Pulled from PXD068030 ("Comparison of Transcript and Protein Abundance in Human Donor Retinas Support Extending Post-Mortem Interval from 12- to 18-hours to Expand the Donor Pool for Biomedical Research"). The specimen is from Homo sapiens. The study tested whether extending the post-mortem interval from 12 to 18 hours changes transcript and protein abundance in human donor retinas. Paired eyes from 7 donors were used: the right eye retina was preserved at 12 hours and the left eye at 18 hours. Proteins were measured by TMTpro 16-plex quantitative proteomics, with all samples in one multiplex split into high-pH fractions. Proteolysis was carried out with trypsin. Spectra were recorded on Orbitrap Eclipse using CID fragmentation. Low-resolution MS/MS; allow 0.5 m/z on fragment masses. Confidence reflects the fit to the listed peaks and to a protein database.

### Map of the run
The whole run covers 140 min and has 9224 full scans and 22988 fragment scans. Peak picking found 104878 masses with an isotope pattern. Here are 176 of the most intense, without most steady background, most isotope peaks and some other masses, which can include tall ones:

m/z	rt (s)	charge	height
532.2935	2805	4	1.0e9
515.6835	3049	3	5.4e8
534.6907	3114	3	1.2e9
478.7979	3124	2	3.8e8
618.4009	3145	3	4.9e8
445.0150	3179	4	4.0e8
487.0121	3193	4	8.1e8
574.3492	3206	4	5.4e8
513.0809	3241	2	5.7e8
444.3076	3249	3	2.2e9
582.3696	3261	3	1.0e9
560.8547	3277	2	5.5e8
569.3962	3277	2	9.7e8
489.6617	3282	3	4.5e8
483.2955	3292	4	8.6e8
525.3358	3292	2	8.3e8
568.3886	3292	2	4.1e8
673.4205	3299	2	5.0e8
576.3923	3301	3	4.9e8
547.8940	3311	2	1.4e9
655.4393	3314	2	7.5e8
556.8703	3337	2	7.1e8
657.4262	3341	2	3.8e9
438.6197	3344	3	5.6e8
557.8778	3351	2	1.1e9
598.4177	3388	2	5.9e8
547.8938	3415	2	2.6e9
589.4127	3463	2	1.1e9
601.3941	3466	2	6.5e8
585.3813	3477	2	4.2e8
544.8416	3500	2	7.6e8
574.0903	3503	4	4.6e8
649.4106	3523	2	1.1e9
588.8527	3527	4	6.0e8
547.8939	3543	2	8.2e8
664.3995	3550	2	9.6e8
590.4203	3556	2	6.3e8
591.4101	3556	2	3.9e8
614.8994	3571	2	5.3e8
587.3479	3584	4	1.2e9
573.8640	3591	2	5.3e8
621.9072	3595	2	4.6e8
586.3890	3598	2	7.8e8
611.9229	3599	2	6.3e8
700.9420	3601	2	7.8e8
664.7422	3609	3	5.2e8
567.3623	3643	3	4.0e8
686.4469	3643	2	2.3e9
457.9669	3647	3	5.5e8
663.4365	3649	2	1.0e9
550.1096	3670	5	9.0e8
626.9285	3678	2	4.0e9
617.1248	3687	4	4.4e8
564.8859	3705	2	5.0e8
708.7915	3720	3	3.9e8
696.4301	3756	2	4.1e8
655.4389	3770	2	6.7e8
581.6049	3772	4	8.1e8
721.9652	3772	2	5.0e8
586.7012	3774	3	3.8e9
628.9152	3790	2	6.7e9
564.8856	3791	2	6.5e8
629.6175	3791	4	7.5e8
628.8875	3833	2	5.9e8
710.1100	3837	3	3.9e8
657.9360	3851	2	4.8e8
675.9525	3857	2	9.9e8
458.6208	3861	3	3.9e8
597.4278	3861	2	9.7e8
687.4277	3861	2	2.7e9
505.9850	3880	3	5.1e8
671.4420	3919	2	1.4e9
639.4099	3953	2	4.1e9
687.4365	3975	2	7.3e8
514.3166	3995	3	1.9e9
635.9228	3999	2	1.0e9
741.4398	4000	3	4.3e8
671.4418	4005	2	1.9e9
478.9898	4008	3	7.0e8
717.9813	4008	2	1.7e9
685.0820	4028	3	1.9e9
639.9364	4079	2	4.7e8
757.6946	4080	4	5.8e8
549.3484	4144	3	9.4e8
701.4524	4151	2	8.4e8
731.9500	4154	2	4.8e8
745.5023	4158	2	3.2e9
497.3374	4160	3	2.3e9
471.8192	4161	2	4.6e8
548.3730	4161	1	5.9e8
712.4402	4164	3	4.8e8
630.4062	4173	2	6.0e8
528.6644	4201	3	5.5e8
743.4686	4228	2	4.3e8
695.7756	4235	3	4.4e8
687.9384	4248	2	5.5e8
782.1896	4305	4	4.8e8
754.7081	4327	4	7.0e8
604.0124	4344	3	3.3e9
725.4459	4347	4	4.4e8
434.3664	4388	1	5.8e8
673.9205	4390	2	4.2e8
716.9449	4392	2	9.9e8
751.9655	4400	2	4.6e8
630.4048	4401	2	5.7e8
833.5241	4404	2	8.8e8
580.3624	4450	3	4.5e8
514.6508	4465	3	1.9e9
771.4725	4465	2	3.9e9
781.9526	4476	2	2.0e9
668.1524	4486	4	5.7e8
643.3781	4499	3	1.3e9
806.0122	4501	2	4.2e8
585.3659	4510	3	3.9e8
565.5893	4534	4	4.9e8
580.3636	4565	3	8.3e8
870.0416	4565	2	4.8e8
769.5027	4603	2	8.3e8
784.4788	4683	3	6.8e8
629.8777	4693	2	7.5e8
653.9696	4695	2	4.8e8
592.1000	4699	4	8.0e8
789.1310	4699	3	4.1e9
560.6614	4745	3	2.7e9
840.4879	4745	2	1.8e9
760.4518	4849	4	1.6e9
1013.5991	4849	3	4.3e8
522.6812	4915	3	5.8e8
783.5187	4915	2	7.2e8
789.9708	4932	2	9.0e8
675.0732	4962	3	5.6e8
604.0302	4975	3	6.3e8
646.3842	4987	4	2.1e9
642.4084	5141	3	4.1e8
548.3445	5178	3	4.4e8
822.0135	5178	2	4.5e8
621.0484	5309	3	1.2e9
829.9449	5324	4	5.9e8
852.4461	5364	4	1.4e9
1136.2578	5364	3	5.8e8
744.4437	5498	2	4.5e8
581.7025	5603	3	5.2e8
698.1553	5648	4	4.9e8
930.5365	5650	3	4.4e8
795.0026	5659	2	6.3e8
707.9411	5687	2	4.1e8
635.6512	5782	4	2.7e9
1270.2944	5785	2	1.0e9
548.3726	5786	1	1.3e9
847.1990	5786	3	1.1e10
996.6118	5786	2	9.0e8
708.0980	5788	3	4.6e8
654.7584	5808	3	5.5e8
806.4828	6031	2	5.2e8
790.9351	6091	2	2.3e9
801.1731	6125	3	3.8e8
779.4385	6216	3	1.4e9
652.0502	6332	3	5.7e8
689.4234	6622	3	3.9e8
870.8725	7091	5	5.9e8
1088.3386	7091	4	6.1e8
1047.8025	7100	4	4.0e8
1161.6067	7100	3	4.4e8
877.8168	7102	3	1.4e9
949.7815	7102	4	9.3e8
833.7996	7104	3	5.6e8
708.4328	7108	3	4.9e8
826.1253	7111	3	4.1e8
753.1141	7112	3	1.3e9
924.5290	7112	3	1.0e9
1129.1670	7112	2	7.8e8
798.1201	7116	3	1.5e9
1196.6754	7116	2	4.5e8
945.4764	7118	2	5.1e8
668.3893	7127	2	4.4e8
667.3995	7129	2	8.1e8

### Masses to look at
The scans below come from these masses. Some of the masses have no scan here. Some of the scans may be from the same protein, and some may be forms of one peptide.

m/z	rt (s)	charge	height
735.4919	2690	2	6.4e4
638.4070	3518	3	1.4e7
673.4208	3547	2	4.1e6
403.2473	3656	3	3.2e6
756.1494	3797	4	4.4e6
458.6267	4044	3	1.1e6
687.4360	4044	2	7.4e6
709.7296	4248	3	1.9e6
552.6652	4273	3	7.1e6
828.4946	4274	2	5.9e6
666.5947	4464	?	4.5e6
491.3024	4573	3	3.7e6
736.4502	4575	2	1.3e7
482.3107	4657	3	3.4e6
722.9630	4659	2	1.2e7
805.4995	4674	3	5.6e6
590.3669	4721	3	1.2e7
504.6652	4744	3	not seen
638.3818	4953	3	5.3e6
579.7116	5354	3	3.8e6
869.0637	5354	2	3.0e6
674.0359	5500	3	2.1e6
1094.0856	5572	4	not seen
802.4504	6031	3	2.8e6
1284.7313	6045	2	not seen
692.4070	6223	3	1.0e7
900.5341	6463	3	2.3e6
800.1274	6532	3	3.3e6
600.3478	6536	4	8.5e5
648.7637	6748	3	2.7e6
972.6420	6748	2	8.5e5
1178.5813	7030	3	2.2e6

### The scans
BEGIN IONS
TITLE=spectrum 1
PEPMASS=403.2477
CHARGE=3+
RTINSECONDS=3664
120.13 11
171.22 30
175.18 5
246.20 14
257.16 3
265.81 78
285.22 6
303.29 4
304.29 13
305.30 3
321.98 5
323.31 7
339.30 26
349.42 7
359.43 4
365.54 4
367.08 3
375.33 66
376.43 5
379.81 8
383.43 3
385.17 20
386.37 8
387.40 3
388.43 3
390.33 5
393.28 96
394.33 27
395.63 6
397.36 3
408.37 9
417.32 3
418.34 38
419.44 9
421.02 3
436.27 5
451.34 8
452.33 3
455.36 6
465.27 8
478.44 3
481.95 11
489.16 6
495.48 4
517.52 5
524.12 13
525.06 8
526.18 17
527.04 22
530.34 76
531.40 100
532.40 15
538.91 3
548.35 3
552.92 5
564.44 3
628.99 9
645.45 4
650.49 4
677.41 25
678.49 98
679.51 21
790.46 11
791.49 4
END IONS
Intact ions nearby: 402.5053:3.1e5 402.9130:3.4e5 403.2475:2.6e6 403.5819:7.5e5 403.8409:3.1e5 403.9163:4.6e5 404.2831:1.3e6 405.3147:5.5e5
Best hit: [TMTpro]-ILFHFAR
Posterior probability: 0.99
Protein: ADP-ribosylation factor-binding protein GGA1 (GGA1, Q9UJY5)
Identified fragments: {"Imm-F": 120.13, "y1": 175.18, "y2": 246.20, "y4++": 265.81, "y5++": 339.30, "y3-H2O": 375.33, "y3-H2O isotope": 376.43, "a1": 390.33, "y3": 393.28, "y3 isotope": 394.33, "b4++": 408.37, "b1": 418.34, "b1 isotope": 419.44, "b5++": 481.95, "b6++": 517.52, "y4": 530.34, "b2": 531.40, "b2 isotope": 532.40, "a3": 650.49, "y5": 677.41, "b3": 678.49, "b3 isotope": 679.51, "y6": 790.46, "y6 isotope": 791.49}

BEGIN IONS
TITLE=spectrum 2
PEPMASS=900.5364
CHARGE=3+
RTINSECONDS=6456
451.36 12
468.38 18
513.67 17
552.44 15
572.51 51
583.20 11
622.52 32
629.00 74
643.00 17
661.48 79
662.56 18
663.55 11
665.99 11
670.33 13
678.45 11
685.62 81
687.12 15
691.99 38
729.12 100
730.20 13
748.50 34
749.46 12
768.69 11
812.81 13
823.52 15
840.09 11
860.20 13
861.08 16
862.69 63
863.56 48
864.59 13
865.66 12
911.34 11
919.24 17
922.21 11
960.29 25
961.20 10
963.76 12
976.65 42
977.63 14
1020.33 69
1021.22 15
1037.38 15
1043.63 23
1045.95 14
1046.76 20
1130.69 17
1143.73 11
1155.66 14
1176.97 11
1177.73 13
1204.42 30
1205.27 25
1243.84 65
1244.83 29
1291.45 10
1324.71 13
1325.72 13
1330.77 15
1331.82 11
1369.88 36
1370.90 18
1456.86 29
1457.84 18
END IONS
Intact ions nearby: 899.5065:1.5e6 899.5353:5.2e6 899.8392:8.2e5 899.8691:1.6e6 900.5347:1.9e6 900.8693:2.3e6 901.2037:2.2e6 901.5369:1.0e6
Best hit: [TMTpro]-ATYFGSIVLLSPAVIDSPLK[TMTpro]
Posterior probability: 0.90
Protein: Phospholipid transfer protein (PLTP, P55058)
Identified fragments: {"y1": 451.36, "b8++": 572.51, "y9++": 622.52, "b9++": 629.00, "y3": 661.48, "y3 isotope": 662.56, "y10++": 665.99, "b10++": 685.62, "b11++": 729.12, "y4": 748.50, "y4 isotope": 749.46, "b12-H2O++": 768.69, "b14++": 862.69, "y5": 863.56, "y5 isotope": 864.59, "b15++": 919.24, "y6": 976.65, "y6 isotope": 977.63, "b17++": 1020.33, "b8": 1143.73, "y9": 1243.84, "y9 isotope": 1244.83, "y10": 1330.77, "y10 isotope": 1331.82, "b10": 1369.88, "b10 isotope": 1370.90, "b11": 1456.86, "b11 isotope": 1457.84}

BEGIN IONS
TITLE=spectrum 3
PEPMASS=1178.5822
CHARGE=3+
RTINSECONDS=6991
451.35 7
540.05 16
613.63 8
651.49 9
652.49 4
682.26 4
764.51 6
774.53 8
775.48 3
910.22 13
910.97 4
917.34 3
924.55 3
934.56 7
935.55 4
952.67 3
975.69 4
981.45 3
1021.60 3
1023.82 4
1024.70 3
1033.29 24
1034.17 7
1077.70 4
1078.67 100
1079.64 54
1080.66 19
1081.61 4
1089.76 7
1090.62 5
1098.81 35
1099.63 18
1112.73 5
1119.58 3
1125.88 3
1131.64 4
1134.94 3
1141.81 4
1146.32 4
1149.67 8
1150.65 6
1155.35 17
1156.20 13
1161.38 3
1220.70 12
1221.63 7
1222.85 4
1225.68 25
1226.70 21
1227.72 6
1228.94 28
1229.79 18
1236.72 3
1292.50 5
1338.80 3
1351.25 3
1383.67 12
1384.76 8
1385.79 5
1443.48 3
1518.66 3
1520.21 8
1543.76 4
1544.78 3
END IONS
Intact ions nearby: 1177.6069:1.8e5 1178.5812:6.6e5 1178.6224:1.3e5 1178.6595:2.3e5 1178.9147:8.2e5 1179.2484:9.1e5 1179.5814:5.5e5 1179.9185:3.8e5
Best hit: [TMTpro]-VEQLC[Carbamidomethyl]SGAAYC[Carbamidomethyl]QFMDMLFPGC[Carbamidomethyl]ISLK[TMTpro]
Posterior probability: 0.99
Protein: Microtubule-associated protein RP/EB family member 2 (MAPRE2, Q15555)
Identified fragments: {"y1": 451.35, "y7++ or b7++": 540.05, "y3": 651.49, "y3 isotope": 652.49, "y4": 764.51, "b4": 774.53, "b4 isotope": 775.48, "b13++": 910.22, "y5": 924.55, "b5": 934.56, "b5 isotope": 935.55, "b14++": 975.69, "b6": 1021.60, "b15++": 1033.29, "y7": 1078.67, "y7 isotope": 1079.64, "b16++": 1098.81, "b8-H2O": 1131.64, "b8": 1149.67, "b8 isotope": 1150.65, "b17++": 1155.35, "b9": 1220.70, "b9 isotope": 1221.63, "y8": 1225.68, "y8 isotope": 1226.70, "y18++ or b18++": 1228.94, "y9": 1338.80, "b10": 1383.67, "b10 isotope": 1384.76, "b11": 1543.76, "b11 isotope": 1544.78}

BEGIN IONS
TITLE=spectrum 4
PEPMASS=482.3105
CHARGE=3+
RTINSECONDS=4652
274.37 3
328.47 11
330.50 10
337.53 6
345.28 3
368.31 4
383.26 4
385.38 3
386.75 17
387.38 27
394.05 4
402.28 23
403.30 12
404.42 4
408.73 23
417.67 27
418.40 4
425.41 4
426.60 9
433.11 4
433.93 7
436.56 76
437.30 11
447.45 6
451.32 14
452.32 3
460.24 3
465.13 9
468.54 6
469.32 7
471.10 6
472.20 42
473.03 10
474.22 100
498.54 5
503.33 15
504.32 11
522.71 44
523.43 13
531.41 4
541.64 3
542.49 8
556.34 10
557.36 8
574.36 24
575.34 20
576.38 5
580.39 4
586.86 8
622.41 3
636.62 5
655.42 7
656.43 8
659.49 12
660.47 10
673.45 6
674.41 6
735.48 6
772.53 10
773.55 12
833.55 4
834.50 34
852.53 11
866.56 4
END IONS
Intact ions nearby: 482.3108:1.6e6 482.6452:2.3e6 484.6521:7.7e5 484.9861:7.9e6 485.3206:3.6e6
Best hit: [TMTpro]-ILQLVATGAVR
Posterior probability: 0.90
Protein: Glutamine--tRNA ligase (QARS1, P47897)
Identified fragments: {"y3": 345.28, "y4": 402.28, "b1": 418.40, "b5++": 436.56, "b6++": 472.20, "y5": 503.33, "b7++": 522.71, "b2": 531.41, "y6-H2O": 556.34, "y6": 574.36, "b9++": 586.86, "y7-H2O": 655.42, "y7-NH3": 656.43, "b3": 659.49, "y7": 673.45, "b4": 772.53}

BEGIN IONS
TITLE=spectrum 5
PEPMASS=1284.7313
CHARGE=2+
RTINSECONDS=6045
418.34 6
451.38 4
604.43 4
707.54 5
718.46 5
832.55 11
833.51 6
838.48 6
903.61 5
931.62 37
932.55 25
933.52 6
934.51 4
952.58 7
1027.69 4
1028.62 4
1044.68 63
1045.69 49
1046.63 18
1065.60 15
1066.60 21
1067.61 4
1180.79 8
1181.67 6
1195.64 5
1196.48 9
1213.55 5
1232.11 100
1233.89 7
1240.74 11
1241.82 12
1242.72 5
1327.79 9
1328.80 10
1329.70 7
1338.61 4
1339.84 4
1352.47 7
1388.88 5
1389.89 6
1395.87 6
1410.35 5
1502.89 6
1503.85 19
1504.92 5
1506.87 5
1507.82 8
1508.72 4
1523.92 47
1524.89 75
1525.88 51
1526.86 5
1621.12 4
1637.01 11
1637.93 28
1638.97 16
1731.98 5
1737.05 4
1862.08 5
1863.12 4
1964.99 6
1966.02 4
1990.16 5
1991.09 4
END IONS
Best hit: [TMTpro]-ISVNN[Deamidated]VLPVFDNLMQQK[TMTpro]
Posterior probability: 0.60
Other contenders: [TMTpro]-ISVNNVLPVFDN[Deamidated]LMQQK[TMTpro], 0.20; [TMTpro]-ISVN[Deamidated]NVLPVFDNLMQQK[TMTpro], 0.05
Protein: Cathepsin D (CTSD, P07339)
Identified fragments (top candidate): {"b1": 418.34, "y1": 451.38, "b3": 604.43, "y3": 707.54, "b4": 718.46, "b5": 833.51, "y4": 838.48, "b7-H2O": 1027.69, "y6": 1065.60, "y7": 1180.79, "y7 isotope": 1181.67, "b9": 1241.82, "b9 isotope": 1242.72, "y8": 1327.79, "b10": 1388.88, "b11": 1503.85, "b11 isotope": 1504.92, "y10-NH3": 1506.87, "y10": 1523.92, "y11": 1637.01, "b14": 1862.08, "b14 isotope": 1863.12, "y14": 1964.99, "y14 isotope": 1966.02, "b15": 1990.16, "b15 isotope": 1991.09}

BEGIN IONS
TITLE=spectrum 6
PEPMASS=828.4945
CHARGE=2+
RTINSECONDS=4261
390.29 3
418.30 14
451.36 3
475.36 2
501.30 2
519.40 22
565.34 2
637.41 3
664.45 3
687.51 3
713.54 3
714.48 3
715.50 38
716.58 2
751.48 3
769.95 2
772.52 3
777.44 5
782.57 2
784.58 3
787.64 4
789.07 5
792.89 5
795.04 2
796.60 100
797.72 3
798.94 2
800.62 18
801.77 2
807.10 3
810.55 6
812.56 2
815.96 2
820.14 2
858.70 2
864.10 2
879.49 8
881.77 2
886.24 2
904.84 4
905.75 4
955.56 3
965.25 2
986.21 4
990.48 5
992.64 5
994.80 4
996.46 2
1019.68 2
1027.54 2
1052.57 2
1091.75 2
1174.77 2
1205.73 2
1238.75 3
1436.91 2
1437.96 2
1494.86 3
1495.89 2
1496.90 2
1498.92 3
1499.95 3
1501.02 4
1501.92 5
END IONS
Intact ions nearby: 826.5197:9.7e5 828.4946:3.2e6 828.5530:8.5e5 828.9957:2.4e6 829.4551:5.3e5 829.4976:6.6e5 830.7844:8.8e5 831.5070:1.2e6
Best hit: [TMTpro]-IM[Oxidation]VLGANWK[TMTpro]
Posterior probability: 0.90
Protein: SEC14-like protein 2 (SEC14L2, O76054)
Identified fragments: {"a1": 390.29, "b1": 418.30, "y1": 451.36, "b2": 565.34, "y2": 637.41, "b3": 664.45, "y3": 751.48, "b4": 777.44, "y5": 879.49, "y6": 992.64, "b7": 1019.68, "y7": 1091.75, "b8": 1205.73, "y8": 1238.75}

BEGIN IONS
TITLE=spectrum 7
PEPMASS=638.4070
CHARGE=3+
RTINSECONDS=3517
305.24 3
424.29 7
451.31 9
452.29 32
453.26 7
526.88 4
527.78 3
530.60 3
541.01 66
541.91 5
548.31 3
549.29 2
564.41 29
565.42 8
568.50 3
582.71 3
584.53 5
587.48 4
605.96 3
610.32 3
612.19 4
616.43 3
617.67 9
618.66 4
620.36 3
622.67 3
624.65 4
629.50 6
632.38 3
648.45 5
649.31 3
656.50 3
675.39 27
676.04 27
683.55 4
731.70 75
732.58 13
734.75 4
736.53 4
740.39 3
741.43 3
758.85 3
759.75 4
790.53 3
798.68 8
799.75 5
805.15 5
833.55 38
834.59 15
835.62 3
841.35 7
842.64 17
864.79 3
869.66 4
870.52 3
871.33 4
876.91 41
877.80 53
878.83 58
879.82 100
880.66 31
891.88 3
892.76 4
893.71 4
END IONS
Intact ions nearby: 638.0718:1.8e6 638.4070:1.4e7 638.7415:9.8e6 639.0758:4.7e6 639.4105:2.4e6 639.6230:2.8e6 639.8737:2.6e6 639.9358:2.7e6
Best hit: [TMTpro]-FPVK[TMTpro]PGDLK[TMTpro]
Posterior probability: 0.99
Protein: Cullin-4A (CUL4A, Q13619)
Identified fragments: {"a1": 424.29, "y1": 451.31, "b1": 452.29, "b1 isotope": 453.26, "b4++": 541.01, "y2": 564.41, "y2 isotope": 565.42, "b6++": 617.67, "b3": 648.45, "b7++": 675.39, "y8++": 731.70, "y4": 736.53, "y5": 833.55, "y5 isotope": 834.59}

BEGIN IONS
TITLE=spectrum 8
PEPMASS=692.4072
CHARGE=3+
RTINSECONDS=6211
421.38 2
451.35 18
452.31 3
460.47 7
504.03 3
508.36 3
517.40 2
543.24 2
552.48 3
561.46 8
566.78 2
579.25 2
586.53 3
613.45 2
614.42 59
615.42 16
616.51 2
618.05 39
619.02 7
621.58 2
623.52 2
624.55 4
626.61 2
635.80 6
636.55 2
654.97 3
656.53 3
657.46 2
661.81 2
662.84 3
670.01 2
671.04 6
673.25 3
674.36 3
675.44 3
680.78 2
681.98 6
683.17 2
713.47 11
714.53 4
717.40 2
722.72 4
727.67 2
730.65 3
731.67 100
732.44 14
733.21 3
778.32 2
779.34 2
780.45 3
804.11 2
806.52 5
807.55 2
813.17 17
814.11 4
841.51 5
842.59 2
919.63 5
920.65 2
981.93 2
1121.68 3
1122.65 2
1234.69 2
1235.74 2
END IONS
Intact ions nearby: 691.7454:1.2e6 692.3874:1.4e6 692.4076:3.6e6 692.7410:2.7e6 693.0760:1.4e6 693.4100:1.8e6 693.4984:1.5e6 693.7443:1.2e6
Best hit: [TMTpro]-SLLGMLSDLQVYK[TMTpro]
Posterior probability: 0.99
Protein: Cullin-4A (CUL4A, Q13619)
Identified fragments: {"y1": 451.35, "y1 isotope": 452.31, "b6++": 460.47, "b8++": 561.46, "y2": 614.42, "y2 isotope": 615.42, "b9++": 618.05, "b10++": 681.98, "y3": 713.47, "y3 isotope": 714.53, "b11++": 731.67, "b5": 806.52, "b5 isotope": 807.55, "b12++": 813.17, "y4": 841.51, "y4 isotope": 842.59, "b6": 919.63, "b6 isotope": 920.65, "b8": 1121.68, "b8 isotope": 1122.65, "b9": 1234.69, "b9 isotope": 1235.74}

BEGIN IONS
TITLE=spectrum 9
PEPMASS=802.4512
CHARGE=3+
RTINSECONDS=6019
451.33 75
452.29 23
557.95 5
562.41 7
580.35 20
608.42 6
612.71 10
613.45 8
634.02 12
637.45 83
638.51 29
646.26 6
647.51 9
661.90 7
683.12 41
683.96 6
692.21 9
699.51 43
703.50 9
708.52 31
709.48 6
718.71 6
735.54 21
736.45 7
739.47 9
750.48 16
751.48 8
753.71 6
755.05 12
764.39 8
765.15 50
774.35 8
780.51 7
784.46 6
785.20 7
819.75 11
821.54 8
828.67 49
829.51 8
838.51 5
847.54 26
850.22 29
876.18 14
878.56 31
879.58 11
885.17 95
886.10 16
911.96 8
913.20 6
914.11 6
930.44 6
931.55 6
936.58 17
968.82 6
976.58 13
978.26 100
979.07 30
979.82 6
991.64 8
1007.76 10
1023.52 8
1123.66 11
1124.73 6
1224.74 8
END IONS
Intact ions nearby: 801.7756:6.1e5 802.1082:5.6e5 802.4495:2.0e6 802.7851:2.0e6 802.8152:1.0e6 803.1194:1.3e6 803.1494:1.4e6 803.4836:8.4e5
Best hit: [TMTpro]-FPSNLLFTSASGELWK[TMTpro]
Posterior probability: 0.99
Protein: Cytosolic arginine sensor for mTORC1 subunit 2 (CASTOR2, A6NHX0)
Identified fragments: {"y1": 451.33, "a3": 608.42, "y2": 637.45, "y2 isotope": 638.51, "b9-H2O++": 647.51, "b10-H2O++": 683.12, "b10++": 692.21, "b11++": 735.54, "y3": 750.48, "y3 isotope": 751.48, "b12-H2O++": 755.05, "y12++ or b13++": 828.67, "b14-H2O++": 876.18, "y4": 879.58, "b14++": 885.17, "y5": 936.58, "b6": 976.58, "b15++": 978.26, "y6": 1023.52, "b7": 1123.66, "b7 isotope": 1124.73, "b8": 1224.74}

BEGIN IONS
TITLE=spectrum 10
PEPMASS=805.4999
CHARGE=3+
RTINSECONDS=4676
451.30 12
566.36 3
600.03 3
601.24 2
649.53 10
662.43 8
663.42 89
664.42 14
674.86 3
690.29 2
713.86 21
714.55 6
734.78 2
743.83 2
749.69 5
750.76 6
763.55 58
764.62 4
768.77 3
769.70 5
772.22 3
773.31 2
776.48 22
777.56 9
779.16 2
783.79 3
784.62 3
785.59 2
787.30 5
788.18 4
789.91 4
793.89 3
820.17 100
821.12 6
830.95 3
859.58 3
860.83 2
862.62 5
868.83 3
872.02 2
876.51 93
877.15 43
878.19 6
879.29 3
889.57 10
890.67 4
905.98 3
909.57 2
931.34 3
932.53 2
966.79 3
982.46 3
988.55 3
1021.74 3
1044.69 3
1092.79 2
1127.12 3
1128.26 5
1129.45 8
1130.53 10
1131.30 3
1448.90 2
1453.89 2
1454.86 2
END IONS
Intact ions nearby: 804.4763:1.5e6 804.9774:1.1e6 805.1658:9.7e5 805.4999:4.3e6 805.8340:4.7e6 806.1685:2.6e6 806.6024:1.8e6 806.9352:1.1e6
Best hit: [TMTpro]-K[TMTpro]VNFTVEVLLPDK[TMTpro]
Posterior probability: 0.99
Protein: SEC14-like protein 2 (SEC14L2, O76054)
Identified fragments: {"y1": 451.30, "y2": 566.36, "b6++": 649.53, "y3": 663.42, "y3 isotope": 664.42, "b7++": 713.86, "b8++": 763.55, "y4": 776.48, "y4 isotope": 777.56, "y11++": 789.91, "b9++": 820.17, "b10++": 876.51, "y5": 889.57, "y5 isotope": 890.67, "y6": 988.55}

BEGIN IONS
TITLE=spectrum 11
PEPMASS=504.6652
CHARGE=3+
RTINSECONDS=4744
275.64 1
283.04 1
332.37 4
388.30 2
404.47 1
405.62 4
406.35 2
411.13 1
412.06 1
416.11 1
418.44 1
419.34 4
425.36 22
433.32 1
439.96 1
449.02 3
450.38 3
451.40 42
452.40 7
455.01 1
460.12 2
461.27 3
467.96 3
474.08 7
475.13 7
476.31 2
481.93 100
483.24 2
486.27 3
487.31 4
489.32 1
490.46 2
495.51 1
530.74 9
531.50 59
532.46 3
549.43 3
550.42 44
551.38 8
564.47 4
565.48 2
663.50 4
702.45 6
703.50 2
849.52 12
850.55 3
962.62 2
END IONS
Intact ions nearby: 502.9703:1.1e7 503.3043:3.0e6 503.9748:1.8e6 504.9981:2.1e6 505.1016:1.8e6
Best hit: [TMTpro]-NLGLFIVK[TMTpro]
Posterior probability: 0.99
Protein: CCA tRNA nucleotidyltransferase 1, mitochondrial (TRNT1, Q96Q11)
Identified fragments: {"y3++": 332.37, "b1": 419.34, "b5++": 425.36, "y1": 451.40, "y1 isotope": 452.40, "b6++": 481.93, "b7++": 531.50, "y2": 550.42, "y2 isotope": 551.38, "y3": 663.50, "b4": 702.45, "b4 isotope": 703.50, "b5": 849.52, "b5 isotope": 850.55, "b6": 962.62}

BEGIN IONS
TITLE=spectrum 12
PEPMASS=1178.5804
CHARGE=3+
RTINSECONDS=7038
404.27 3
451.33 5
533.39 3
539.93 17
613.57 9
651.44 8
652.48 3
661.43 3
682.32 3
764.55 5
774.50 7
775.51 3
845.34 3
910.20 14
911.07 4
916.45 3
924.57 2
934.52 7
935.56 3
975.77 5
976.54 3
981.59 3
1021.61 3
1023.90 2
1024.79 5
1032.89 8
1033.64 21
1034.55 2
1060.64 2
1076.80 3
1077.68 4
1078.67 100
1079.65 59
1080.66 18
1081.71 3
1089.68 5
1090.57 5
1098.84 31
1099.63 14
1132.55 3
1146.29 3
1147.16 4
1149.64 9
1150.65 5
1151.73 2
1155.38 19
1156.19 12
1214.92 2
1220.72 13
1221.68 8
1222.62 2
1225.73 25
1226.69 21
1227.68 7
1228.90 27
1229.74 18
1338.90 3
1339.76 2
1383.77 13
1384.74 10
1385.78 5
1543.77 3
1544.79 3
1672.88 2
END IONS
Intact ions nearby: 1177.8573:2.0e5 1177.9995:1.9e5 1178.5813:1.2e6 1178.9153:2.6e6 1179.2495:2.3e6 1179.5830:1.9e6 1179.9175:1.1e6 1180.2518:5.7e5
Same precursor as scan 3. Shared peaks include scan 3's b17++, y1, y3, y4, y5, y7, y8 and y9.
Best hit: [TMTpro]-VEQLC[Carbamidomethyl]SGAAYC[Carbamidomethyl]QFMDMLFPGC[Carbamidomethyl]ISLK[TMTpro]
Posterior probability: 0.99
Protein: Microtubule-associated protein RP/EB family member 2 (MAPRE2, Q15555)
Identified fragments: {"b1": 404.27, "y1": 451.33, "b2": 533.39, "y7++ or b7++": 539.93, "y8++": 613.57, "y3": 651.44, "y3 isotope": 652.48, "b3": 661.43, "y4": 764.55, "b4": 774.50, "b4 isotope": 775.51, "b13++": 910.20, "b5-H2O": 916.45, "y5": 924.57, "b5": 934.52, "b5 isotope": 935.56, "y6": 981.59, "b6": 1021.61, "y7": 1078.67, "y7 isotope": 1079.65, "b16-H2O++": 1089.68, "b16++": 1098.84, "b8-NH3": 1132.55, "b8": 1149.64, "b8 isotope": 1150.65, "b17++": 1155.38, "b9": 1220.72, "b9 isotope": 1221.68, "y8": 1225.73, "y8 isotope": 1226.69, "y18++ or b18++": 1228.90, "y9": 1338.90, "y9 isotope": 1339.76, "b10": 1383.77, "b10 isotope": 1384.74, "b11": 1543.77, "b11 isotope": 1544.79}

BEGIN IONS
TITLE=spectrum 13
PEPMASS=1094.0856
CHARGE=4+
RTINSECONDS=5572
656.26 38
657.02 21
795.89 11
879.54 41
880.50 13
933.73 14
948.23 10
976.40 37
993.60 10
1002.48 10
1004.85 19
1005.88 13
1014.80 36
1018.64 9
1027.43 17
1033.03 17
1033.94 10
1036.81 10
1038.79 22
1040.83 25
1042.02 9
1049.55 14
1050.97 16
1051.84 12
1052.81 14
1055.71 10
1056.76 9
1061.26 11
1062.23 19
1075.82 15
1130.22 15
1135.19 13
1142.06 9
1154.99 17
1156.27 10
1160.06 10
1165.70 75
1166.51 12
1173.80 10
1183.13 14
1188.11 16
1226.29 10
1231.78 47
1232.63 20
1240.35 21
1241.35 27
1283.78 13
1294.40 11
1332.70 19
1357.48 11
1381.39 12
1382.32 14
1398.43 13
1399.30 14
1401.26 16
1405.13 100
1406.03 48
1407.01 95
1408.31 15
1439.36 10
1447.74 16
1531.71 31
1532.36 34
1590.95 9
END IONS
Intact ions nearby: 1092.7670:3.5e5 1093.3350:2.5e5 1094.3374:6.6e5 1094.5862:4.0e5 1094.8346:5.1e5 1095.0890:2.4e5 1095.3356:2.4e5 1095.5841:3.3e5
Best hit: [TMTpro]-TLMFGSYLDDEK[TMTpro]NWGLSFYADK[TMTpro]PETTK[TMTpro]
Posterior probability: 0.99
Protein: Alpha-1-acid glycoprotein 2 (ORM2, P19652)
Identified fragments: {"y5": 879.54, "y5 isotope": 880.50, "y11++": 948.23, "y17+++": 976.40, "y18+++": 1014.80, "y13++": 1033.03, "b13++": 1062.23, "b14++": 1154.99, "b22+++": 1165.70, "y15++": 1183.13, "b16++": 1240.35, "b17++": 1283.78, "b9": 1332.70, "b18++": 1357.48, "y16++": 1399.30, "b10": 1447.74, "b21++": 1531.71}

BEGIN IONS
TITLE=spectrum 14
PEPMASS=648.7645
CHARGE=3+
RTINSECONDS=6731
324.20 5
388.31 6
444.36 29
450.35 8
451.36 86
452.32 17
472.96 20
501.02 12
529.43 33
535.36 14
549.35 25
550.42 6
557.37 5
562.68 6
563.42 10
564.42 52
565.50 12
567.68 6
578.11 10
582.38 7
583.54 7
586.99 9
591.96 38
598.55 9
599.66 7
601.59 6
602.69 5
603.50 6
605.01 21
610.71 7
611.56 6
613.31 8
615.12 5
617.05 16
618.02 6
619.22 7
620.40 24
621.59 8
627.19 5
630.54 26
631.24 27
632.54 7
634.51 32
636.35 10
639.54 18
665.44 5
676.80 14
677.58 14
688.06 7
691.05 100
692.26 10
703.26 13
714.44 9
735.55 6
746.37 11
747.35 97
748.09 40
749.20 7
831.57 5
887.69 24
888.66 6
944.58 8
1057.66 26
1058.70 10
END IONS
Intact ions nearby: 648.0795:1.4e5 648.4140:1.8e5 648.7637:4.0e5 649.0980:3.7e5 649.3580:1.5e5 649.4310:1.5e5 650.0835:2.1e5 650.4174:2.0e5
Best hit: [TMTpro]-LNELGLLPLLLK[TMTpro]
Posterior probability: 0.99
Protein: Single-strand selective monofunctional uracil DNA glycosylase (SMUG1, Q53HV7)
Identified fragments: {"y5++": 444.36, "y1": 451.36, "y1 isotope": 452.32, "b6++": 472.96, "y6++": 501.02, "b7++": 529.43, "y7++": 557.37, "y2": 564.42, "y2 isotope": 565.50, "b8++": 578.11, "b9++": 634.51, "b10++": 691.05, "b11++": 747.35, "b5": 831.57, "y5": 887.69, "y5 isotope": 888.66, "b6": 944.58, "b7": 1057.66, "b7 isotope": 1058.70}

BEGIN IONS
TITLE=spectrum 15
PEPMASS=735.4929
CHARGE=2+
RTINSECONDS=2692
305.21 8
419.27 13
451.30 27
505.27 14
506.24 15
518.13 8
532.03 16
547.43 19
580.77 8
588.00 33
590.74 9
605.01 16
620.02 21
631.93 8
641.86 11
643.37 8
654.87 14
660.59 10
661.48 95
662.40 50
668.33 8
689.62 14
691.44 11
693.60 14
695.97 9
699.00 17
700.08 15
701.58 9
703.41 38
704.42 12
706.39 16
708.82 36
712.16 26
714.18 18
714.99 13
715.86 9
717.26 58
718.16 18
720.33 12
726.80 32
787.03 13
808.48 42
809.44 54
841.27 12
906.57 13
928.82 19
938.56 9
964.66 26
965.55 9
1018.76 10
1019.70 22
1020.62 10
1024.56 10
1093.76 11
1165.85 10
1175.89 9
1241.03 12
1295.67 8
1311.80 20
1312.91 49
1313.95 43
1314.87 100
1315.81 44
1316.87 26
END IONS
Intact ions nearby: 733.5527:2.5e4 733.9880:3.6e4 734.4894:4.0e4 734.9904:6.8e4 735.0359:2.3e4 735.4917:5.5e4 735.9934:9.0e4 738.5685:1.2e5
Best hit: none found

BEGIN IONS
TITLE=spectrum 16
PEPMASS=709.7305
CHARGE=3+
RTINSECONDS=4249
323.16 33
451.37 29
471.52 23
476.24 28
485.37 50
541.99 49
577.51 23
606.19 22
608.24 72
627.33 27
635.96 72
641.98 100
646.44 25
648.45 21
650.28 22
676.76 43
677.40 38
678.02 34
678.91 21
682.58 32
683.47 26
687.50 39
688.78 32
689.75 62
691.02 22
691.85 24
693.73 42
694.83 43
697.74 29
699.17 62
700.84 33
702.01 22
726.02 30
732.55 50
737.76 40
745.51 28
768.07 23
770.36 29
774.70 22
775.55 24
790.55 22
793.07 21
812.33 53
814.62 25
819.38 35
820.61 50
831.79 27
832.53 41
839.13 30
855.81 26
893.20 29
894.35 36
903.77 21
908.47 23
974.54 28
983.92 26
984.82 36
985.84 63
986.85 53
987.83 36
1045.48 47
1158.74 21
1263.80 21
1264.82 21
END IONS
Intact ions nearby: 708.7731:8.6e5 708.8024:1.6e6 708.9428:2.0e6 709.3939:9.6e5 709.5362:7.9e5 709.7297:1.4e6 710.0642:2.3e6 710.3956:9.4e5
Best hit: unassigned

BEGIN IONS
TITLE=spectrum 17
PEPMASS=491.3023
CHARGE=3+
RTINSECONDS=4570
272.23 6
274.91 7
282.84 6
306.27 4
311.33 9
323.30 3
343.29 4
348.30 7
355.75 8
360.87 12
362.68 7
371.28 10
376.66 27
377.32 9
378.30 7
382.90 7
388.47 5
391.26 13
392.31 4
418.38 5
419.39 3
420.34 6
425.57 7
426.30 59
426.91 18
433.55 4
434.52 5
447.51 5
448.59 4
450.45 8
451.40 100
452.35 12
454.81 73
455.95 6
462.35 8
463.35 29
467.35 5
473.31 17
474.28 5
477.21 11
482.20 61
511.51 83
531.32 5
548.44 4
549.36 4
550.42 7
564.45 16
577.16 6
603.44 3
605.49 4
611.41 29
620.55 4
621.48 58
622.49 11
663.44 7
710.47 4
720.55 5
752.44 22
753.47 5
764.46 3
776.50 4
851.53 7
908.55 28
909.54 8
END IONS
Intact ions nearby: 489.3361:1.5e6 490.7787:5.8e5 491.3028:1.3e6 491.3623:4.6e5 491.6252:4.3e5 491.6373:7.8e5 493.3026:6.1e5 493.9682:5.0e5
Best hit: [TMTpro]-NWFVGLK[TMTpro]
Posterior probability: 0.99
Protein: Fibroblast growth factor 1 (FGF1, P05230)
Identified fragments: {"y3++": 311.33, "y4++": 360.87, "a1": 391.26, "b4++": 426.30, "y1": 451.40, "y1 isotope": 452.35, "b5++": 454.81, "b6++": 511.51, "y2": 564.45, "y3-H2O": 603.44, "b2": 605.49, "y3": 621.48, "y3 isotope": 622.49, "y4": 720.55, "b3": 752.44, "b3 isotope": 753.47, "b4": 851.53, "b5": 908.55, "b5 isotope": 909.54}

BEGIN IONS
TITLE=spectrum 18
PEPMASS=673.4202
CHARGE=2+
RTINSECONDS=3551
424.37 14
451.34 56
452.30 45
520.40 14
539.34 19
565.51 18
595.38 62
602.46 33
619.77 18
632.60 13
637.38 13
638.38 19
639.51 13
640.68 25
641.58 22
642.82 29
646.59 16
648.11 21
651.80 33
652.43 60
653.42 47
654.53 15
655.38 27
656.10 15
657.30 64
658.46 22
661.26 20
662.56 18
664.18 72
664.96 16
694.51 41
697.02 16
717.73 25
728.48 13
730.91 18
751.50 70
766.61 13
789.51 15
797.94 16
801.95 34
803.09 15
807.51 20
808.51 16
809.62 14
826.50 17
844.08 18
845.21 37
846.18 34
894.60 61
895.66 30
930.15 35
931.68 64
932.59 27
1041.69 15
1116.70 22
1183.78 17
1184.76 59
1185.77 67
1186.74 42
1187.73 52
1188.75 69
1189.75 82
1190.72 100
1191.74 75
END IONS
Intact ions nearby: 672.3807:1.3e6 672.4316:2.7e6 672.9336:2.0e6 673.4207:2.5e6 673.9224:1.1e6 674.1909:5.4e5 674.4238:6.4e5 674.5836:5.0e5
Best hit: [TMTpro]-FSLVGSK[TMTpro]
Posterior probability: 0.99
Protein: FYVE, RhoGEF and PH domain-containing protein 4 (FGD4, Q96M96)
Identified fragments: {"a1": 424.37, "y1": 451.34, "y2-H2O": 520.40, "b2": 539.34, "y3": 595.38, "b3": 652.43, "p-H2O++": 664.18, "y4": 694.51, "b4": 751.50, "y5-H2O": 789.51, "y5": 807.51, "y6": 894.60, "y6 isotope": 895.66}

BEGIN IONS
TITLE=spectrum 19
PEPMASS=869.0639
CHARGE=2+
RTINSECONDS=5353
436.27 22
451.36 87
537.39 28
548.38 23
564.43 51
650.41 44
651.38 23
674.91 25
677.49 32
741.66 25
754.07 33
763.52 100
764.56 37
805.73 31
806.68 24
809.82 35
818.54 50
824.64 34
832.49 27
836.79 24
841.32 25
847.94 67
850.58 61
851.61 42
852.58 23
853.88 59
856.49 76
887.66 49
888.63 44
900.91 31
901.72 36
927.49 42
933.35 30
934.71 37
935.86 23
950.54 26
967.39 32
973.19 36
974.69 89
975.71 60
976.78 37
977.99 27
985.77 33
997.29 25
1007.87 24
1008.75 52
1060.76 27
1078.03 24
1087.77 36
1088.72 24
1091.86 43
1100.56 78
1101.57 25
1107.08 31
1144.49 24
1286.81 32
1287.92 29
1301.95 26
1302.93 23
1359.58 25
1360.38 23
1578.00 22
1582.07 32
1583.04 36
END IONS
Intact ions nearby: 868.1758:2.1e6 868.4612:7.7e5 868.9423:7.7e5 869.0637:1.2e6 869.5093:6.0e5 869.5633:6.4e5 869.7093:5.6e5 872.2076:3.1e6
Best hit: [TMTpro]-MTLISPIILK[TMTpro]
Posterior probability: 0.99
Protein: Lysine-specific demethylase 4B (KDM4B, O94953)
Identified fragments: {"b1": 436.27, "y1": 451.36, "b2": 537.39, "y2": 564.43, "b3": 650.41, "b3 isotope": 651.38, "y3": 677.49, "b4": 763.52, "b4 isotope": 764.56, "b5-H2O": 832.49, "b5": 850.58, "b5 isotope": 851.61, "y5": 887.66, "y6": 974.69, "y6 isotope": 975.71, "b7": 1060.76, "y7": 1087.77, "y7 isotope": 1088.72, "b9": 1286.81, "b9 isotope": 1287.92, "y9": 1301.95, "y9 isotope": 1302.93}

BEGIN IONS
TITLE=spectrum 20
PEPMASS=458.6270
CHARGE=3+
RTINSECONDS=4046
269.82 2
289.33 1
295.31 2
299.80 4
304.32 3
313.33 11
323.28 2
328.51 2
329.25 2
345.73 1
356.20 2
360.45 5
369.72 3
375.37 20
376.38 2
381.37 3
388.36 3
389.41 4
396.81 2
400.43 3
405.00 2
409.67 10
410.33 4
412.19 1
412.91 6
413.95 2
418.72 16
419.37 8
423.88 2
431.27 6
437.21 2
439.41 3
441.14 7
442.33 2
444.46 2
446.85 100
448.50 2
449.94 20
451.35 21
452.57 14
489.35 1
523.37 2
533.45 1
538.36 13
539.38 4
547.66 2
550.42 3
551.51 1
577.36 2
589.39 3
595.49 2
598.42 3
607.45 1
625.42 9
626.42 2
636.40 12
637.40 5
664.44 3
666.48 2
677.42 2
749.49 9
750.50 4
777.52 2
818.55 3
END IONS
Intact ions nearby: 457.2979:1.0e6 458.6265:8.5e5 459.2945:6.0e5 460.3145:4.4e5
Best hit: [TMTpro]-LAFLSSK[TMTpro]
Posterior probability: 0.98
Protein: Cytosolic arginine sensor for mTORC1 subunit 2 (CASTOR2, A6NHX0)
Identified fragments: {"y3++": 313.33, "y4++": 369.72, "b4++": 375.37, "b5++": 418.72, "y1": 451.35, "y2": 538.36, "y2 isotope": 539.38, "y3": 625.42, "y3 isotope": 626.42, "b3": 636.40, "b3 isotope": 637.40, "b4": 749.49, "b4 isotope": 750.50, "b5-H2O": 818.55}

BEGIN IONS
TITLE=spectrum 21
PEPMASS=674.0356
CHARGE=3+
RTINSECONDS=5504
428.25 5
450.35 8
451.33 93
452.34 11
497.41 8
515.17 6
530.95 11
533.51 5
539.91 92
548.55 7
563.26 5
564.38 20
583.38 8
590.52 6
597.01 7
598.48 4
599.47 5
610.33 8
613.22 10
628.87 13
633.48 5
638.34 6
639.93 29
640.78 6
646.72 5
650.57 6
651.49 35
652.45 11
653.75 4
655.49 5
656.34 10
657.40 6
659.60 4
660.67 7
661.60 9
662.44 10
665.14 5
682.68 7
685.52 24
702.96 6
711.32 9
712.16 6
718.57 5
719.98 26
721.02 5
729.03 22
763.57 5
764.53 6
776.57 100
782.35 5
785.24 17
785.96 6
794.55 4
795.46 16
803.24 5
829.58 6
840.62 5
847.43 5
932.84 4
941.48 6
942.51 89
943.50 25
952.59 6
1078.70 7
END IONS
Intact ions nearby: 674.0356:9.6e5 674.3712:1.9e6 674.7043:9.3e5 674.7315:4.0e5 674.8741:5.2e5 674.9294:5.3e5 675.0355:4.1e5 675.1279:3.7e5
Relative to scan 12, this peptide measures about 1513.63 Da lighter. Shared peaks include scan 12's y1, y3, y4, y7 and y8++.
Best hit: [TMTpro]-MDMLFPGC[Carbamidomethyl]ISLK[TMTpro]
Posterior probability: 0.99
Protein: Microtubule-associated protein RP/EB family member 2 (MAPRE2, Q15555)
Identified fragments: {"y1": 451.33, "y1 isotope": 452.34, "y7-H2O++": 530.95, "y7++": 539.91, "y2": 564.38, "y8++": 613.22, "b8++": 628.87, "y3-H2O": 633.48, "y3": 651.49, "y3 isotope": 652.45, "b9++": 685.52, "b10-H2O++": 719.98, "b10++": 729.03, "y4": 764.53, "b11-H2O++": 776.57, "b11++": 785.24, "b4": 795.46, "b5": 942.51, "b5 isotope": 943.50, "y7": 1078.70}

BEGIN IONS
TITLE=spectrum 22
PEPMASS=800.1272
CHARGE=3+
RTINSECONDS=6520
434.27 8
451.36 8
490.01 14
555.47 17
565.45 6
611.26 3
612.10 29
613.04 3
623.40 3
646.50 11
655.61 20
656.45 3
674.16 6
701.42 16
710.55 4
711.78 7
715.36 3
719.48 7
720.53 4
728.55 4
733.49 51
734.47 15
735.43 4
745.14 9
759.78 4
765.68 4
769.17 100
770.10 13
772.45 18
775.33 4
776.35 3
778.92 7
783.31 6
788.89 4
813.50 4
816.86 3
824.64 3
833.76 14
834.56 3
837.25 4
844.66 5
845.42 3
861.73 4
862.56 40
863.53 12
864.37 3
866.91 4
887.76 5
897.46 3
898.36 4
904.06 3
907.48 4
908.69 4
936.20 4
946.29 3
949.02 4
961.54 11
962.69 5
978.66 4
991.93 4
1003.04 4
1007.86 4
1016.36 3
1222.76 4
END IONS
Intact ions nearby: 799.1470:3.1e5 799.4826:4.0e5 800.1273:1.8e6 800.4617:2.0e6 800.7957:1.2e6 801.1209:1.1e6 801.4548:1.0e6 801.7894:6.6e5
Best hit: [TMTpro]-TAAFVLAMLSQVEPANK[TMTpro]
Posterior probability: 0.99
Protein: ATP-dependent RNA helicase DDX19B (DDX19B, Q9UMR2)
Identified fragments: {"y1": 451.36, "b7++": 490.01, "b8++": 555.47, "y2": 565.45, "b9++": 612.10, "b10-H2O++": 646.50, "b10++": 655.61, "b11++": 719.48, "y4": 733.49, "y4 isotope": 734.47, "b12++": 769.17, "b13++": 833.76, "y5": 862.56, "y5 isotope": 863.53, "y6 or y15++": 961.54, "b7": 978.66, "b9": 1222.76}

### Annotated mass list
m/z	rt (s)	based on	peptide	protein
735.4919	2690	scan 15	not assigned	-
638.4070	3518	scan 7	[TMTpro]-FPVK[TMTpro]PGDLK[TMTpro]	CUL4A
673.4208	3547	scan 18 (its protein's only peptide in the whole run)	[TMTpro]-FSLVGSK[TMTpro]	FGD4 (rests on one peptide)
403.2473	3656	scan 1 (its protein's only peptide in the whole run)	[TMTpro]-ILFHFAR	GGA1 (rests on one peptide)
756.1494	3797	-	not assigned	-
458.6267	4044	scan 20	[TMTpro]-LAFLSSK[TMTpro]	CASTOR2
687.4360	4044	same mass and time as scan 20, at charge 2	[TMTpro]-LAFLSSK[TMTpro]	CASTOR2
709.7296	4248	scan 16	not assigned	-
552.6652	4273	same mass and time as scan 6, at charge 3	[TMTpro]-IM[Oxidation]VLGANWK[TMTpro]	SEC14L2
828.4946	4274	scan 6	[TMTpro]-IM[Oxidation]VLGANWK[TMTpro]	SEC14L2
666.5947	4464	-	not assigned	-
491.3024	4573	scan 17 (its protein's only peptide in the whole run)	[TMTpro]-NWFVGLK[TMTpro]	FGF1 (rests on one peptide)
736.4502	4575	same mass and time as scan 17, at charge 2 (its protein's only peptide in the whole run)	[TMTpro]-NWFVGLK[TMTpro]	FGF1 (rests on one peptide)
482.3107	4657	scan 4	[TMTpro]-ILQLVATGAVR	QARS1
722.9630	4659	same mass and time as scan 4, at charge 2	[TMTpro]-ILQLVATGAVR	QARS1
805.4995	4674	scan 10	[TMTpro]-K[TMTpro]VNFTVEVLLPDK[TMTpro]	SEC14L2
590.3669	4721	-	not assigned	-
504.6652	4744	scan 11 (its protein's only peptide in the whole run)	[TMTpro]-NLGLFIVK[TMTpro]	TRNT1 (rests on one peptide)
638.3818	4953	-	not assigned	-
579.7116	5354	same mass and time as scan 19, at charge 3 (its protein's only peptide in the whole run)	[TMTpro]-MTLISPIILK[TMTpro]	KDM4B (rests on one peptide)
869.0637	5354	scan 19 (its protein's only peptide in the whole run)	[TMTpro]-MTLISPIILK[TMTpro]	KDM4B (rests on one peptide)
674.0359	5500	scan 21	[TMTpro]-MDMLFPGC[Carbamidomethyl]ISLK[TMTpro]	MAPRE2
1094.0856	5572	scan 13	[TMTpro]-TLMFGSYLDDEK[TMTpro]NWGLSFYADK[TMTpro]PETTK[TMTpro]	ORM2
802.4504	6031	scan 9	[TMTpro]-FPSNLLFTSASGELWK[TMTpro]	CASTOR2
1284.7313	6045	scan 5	[TMTpro]-ISVNN[Deamidated]VLPVFDNLMQQK[TMTpro] (uncertain)	CTSD
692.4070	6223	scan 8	[TMTpro]-SLLGMLSDLQVYK[TMTpro]	CUL4A
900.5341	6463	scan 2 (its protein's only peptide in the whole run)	[TMTpro]-ATYFGSIVLLSPAVIDSPLK[TMTpro]	PLTP (rests on one peptide)
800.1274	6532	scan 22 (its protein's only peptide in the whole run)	[TMTpro]-TAAFVLAMLSQVEPANK[TMTpro]	DDX19B (rests on one peptide)
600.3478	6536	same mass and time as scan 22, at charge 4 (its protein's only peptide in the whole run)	[TMTpro]-TAAFVLAMLSQVEPANK[TMTpro]	DDX19B (rests on one peptide)
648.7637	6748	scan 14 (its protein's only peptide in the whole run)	[TMTpro]-LNELGLLPLLLK[TMTpro]	SMUG1 (rests on one peptide)
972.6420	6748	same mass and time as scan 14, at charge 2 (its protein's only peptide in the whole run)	[TMTpro]-LNELGLLPLLLK[TMTpro]	SMUG1 (rests on one peptide)
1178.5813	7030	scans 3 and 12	[TMTpro]-VEQLC[Carbamidomethyl]SGAAYC[Carbamidomethyl]QFMDMLFPGC[Carbamidomethyl]ISLK[TMTpro]	MAPRE2

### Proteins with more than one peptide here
- Scans 3, 12 and 21: 2 peptides of Microtubule-associated protein RP/EB family member 2 (MAPRE2, Q15555). These scans cover residues 78-102 of its 327 residues.
- Scans 6 and 10: 2 peptides of SEC14-like protein 2 (SEC14L2, O76054). These scans cover residues 217-225 and 376-388 of its 403 residues.
- Scans 7 and 8: 2 peptides of Cullin-4A (CUL4A, Q13619). These scans cover residues 216-228 and 725-733 of its 759 residues.
- Scans 9 and 20: 2 peptides of Cytosolic arginine sensor for mTORC1 subunit 2 (CASTOR2, A6NHX0). These scans cover residues 30-36 and 250-265 of its 329 residues.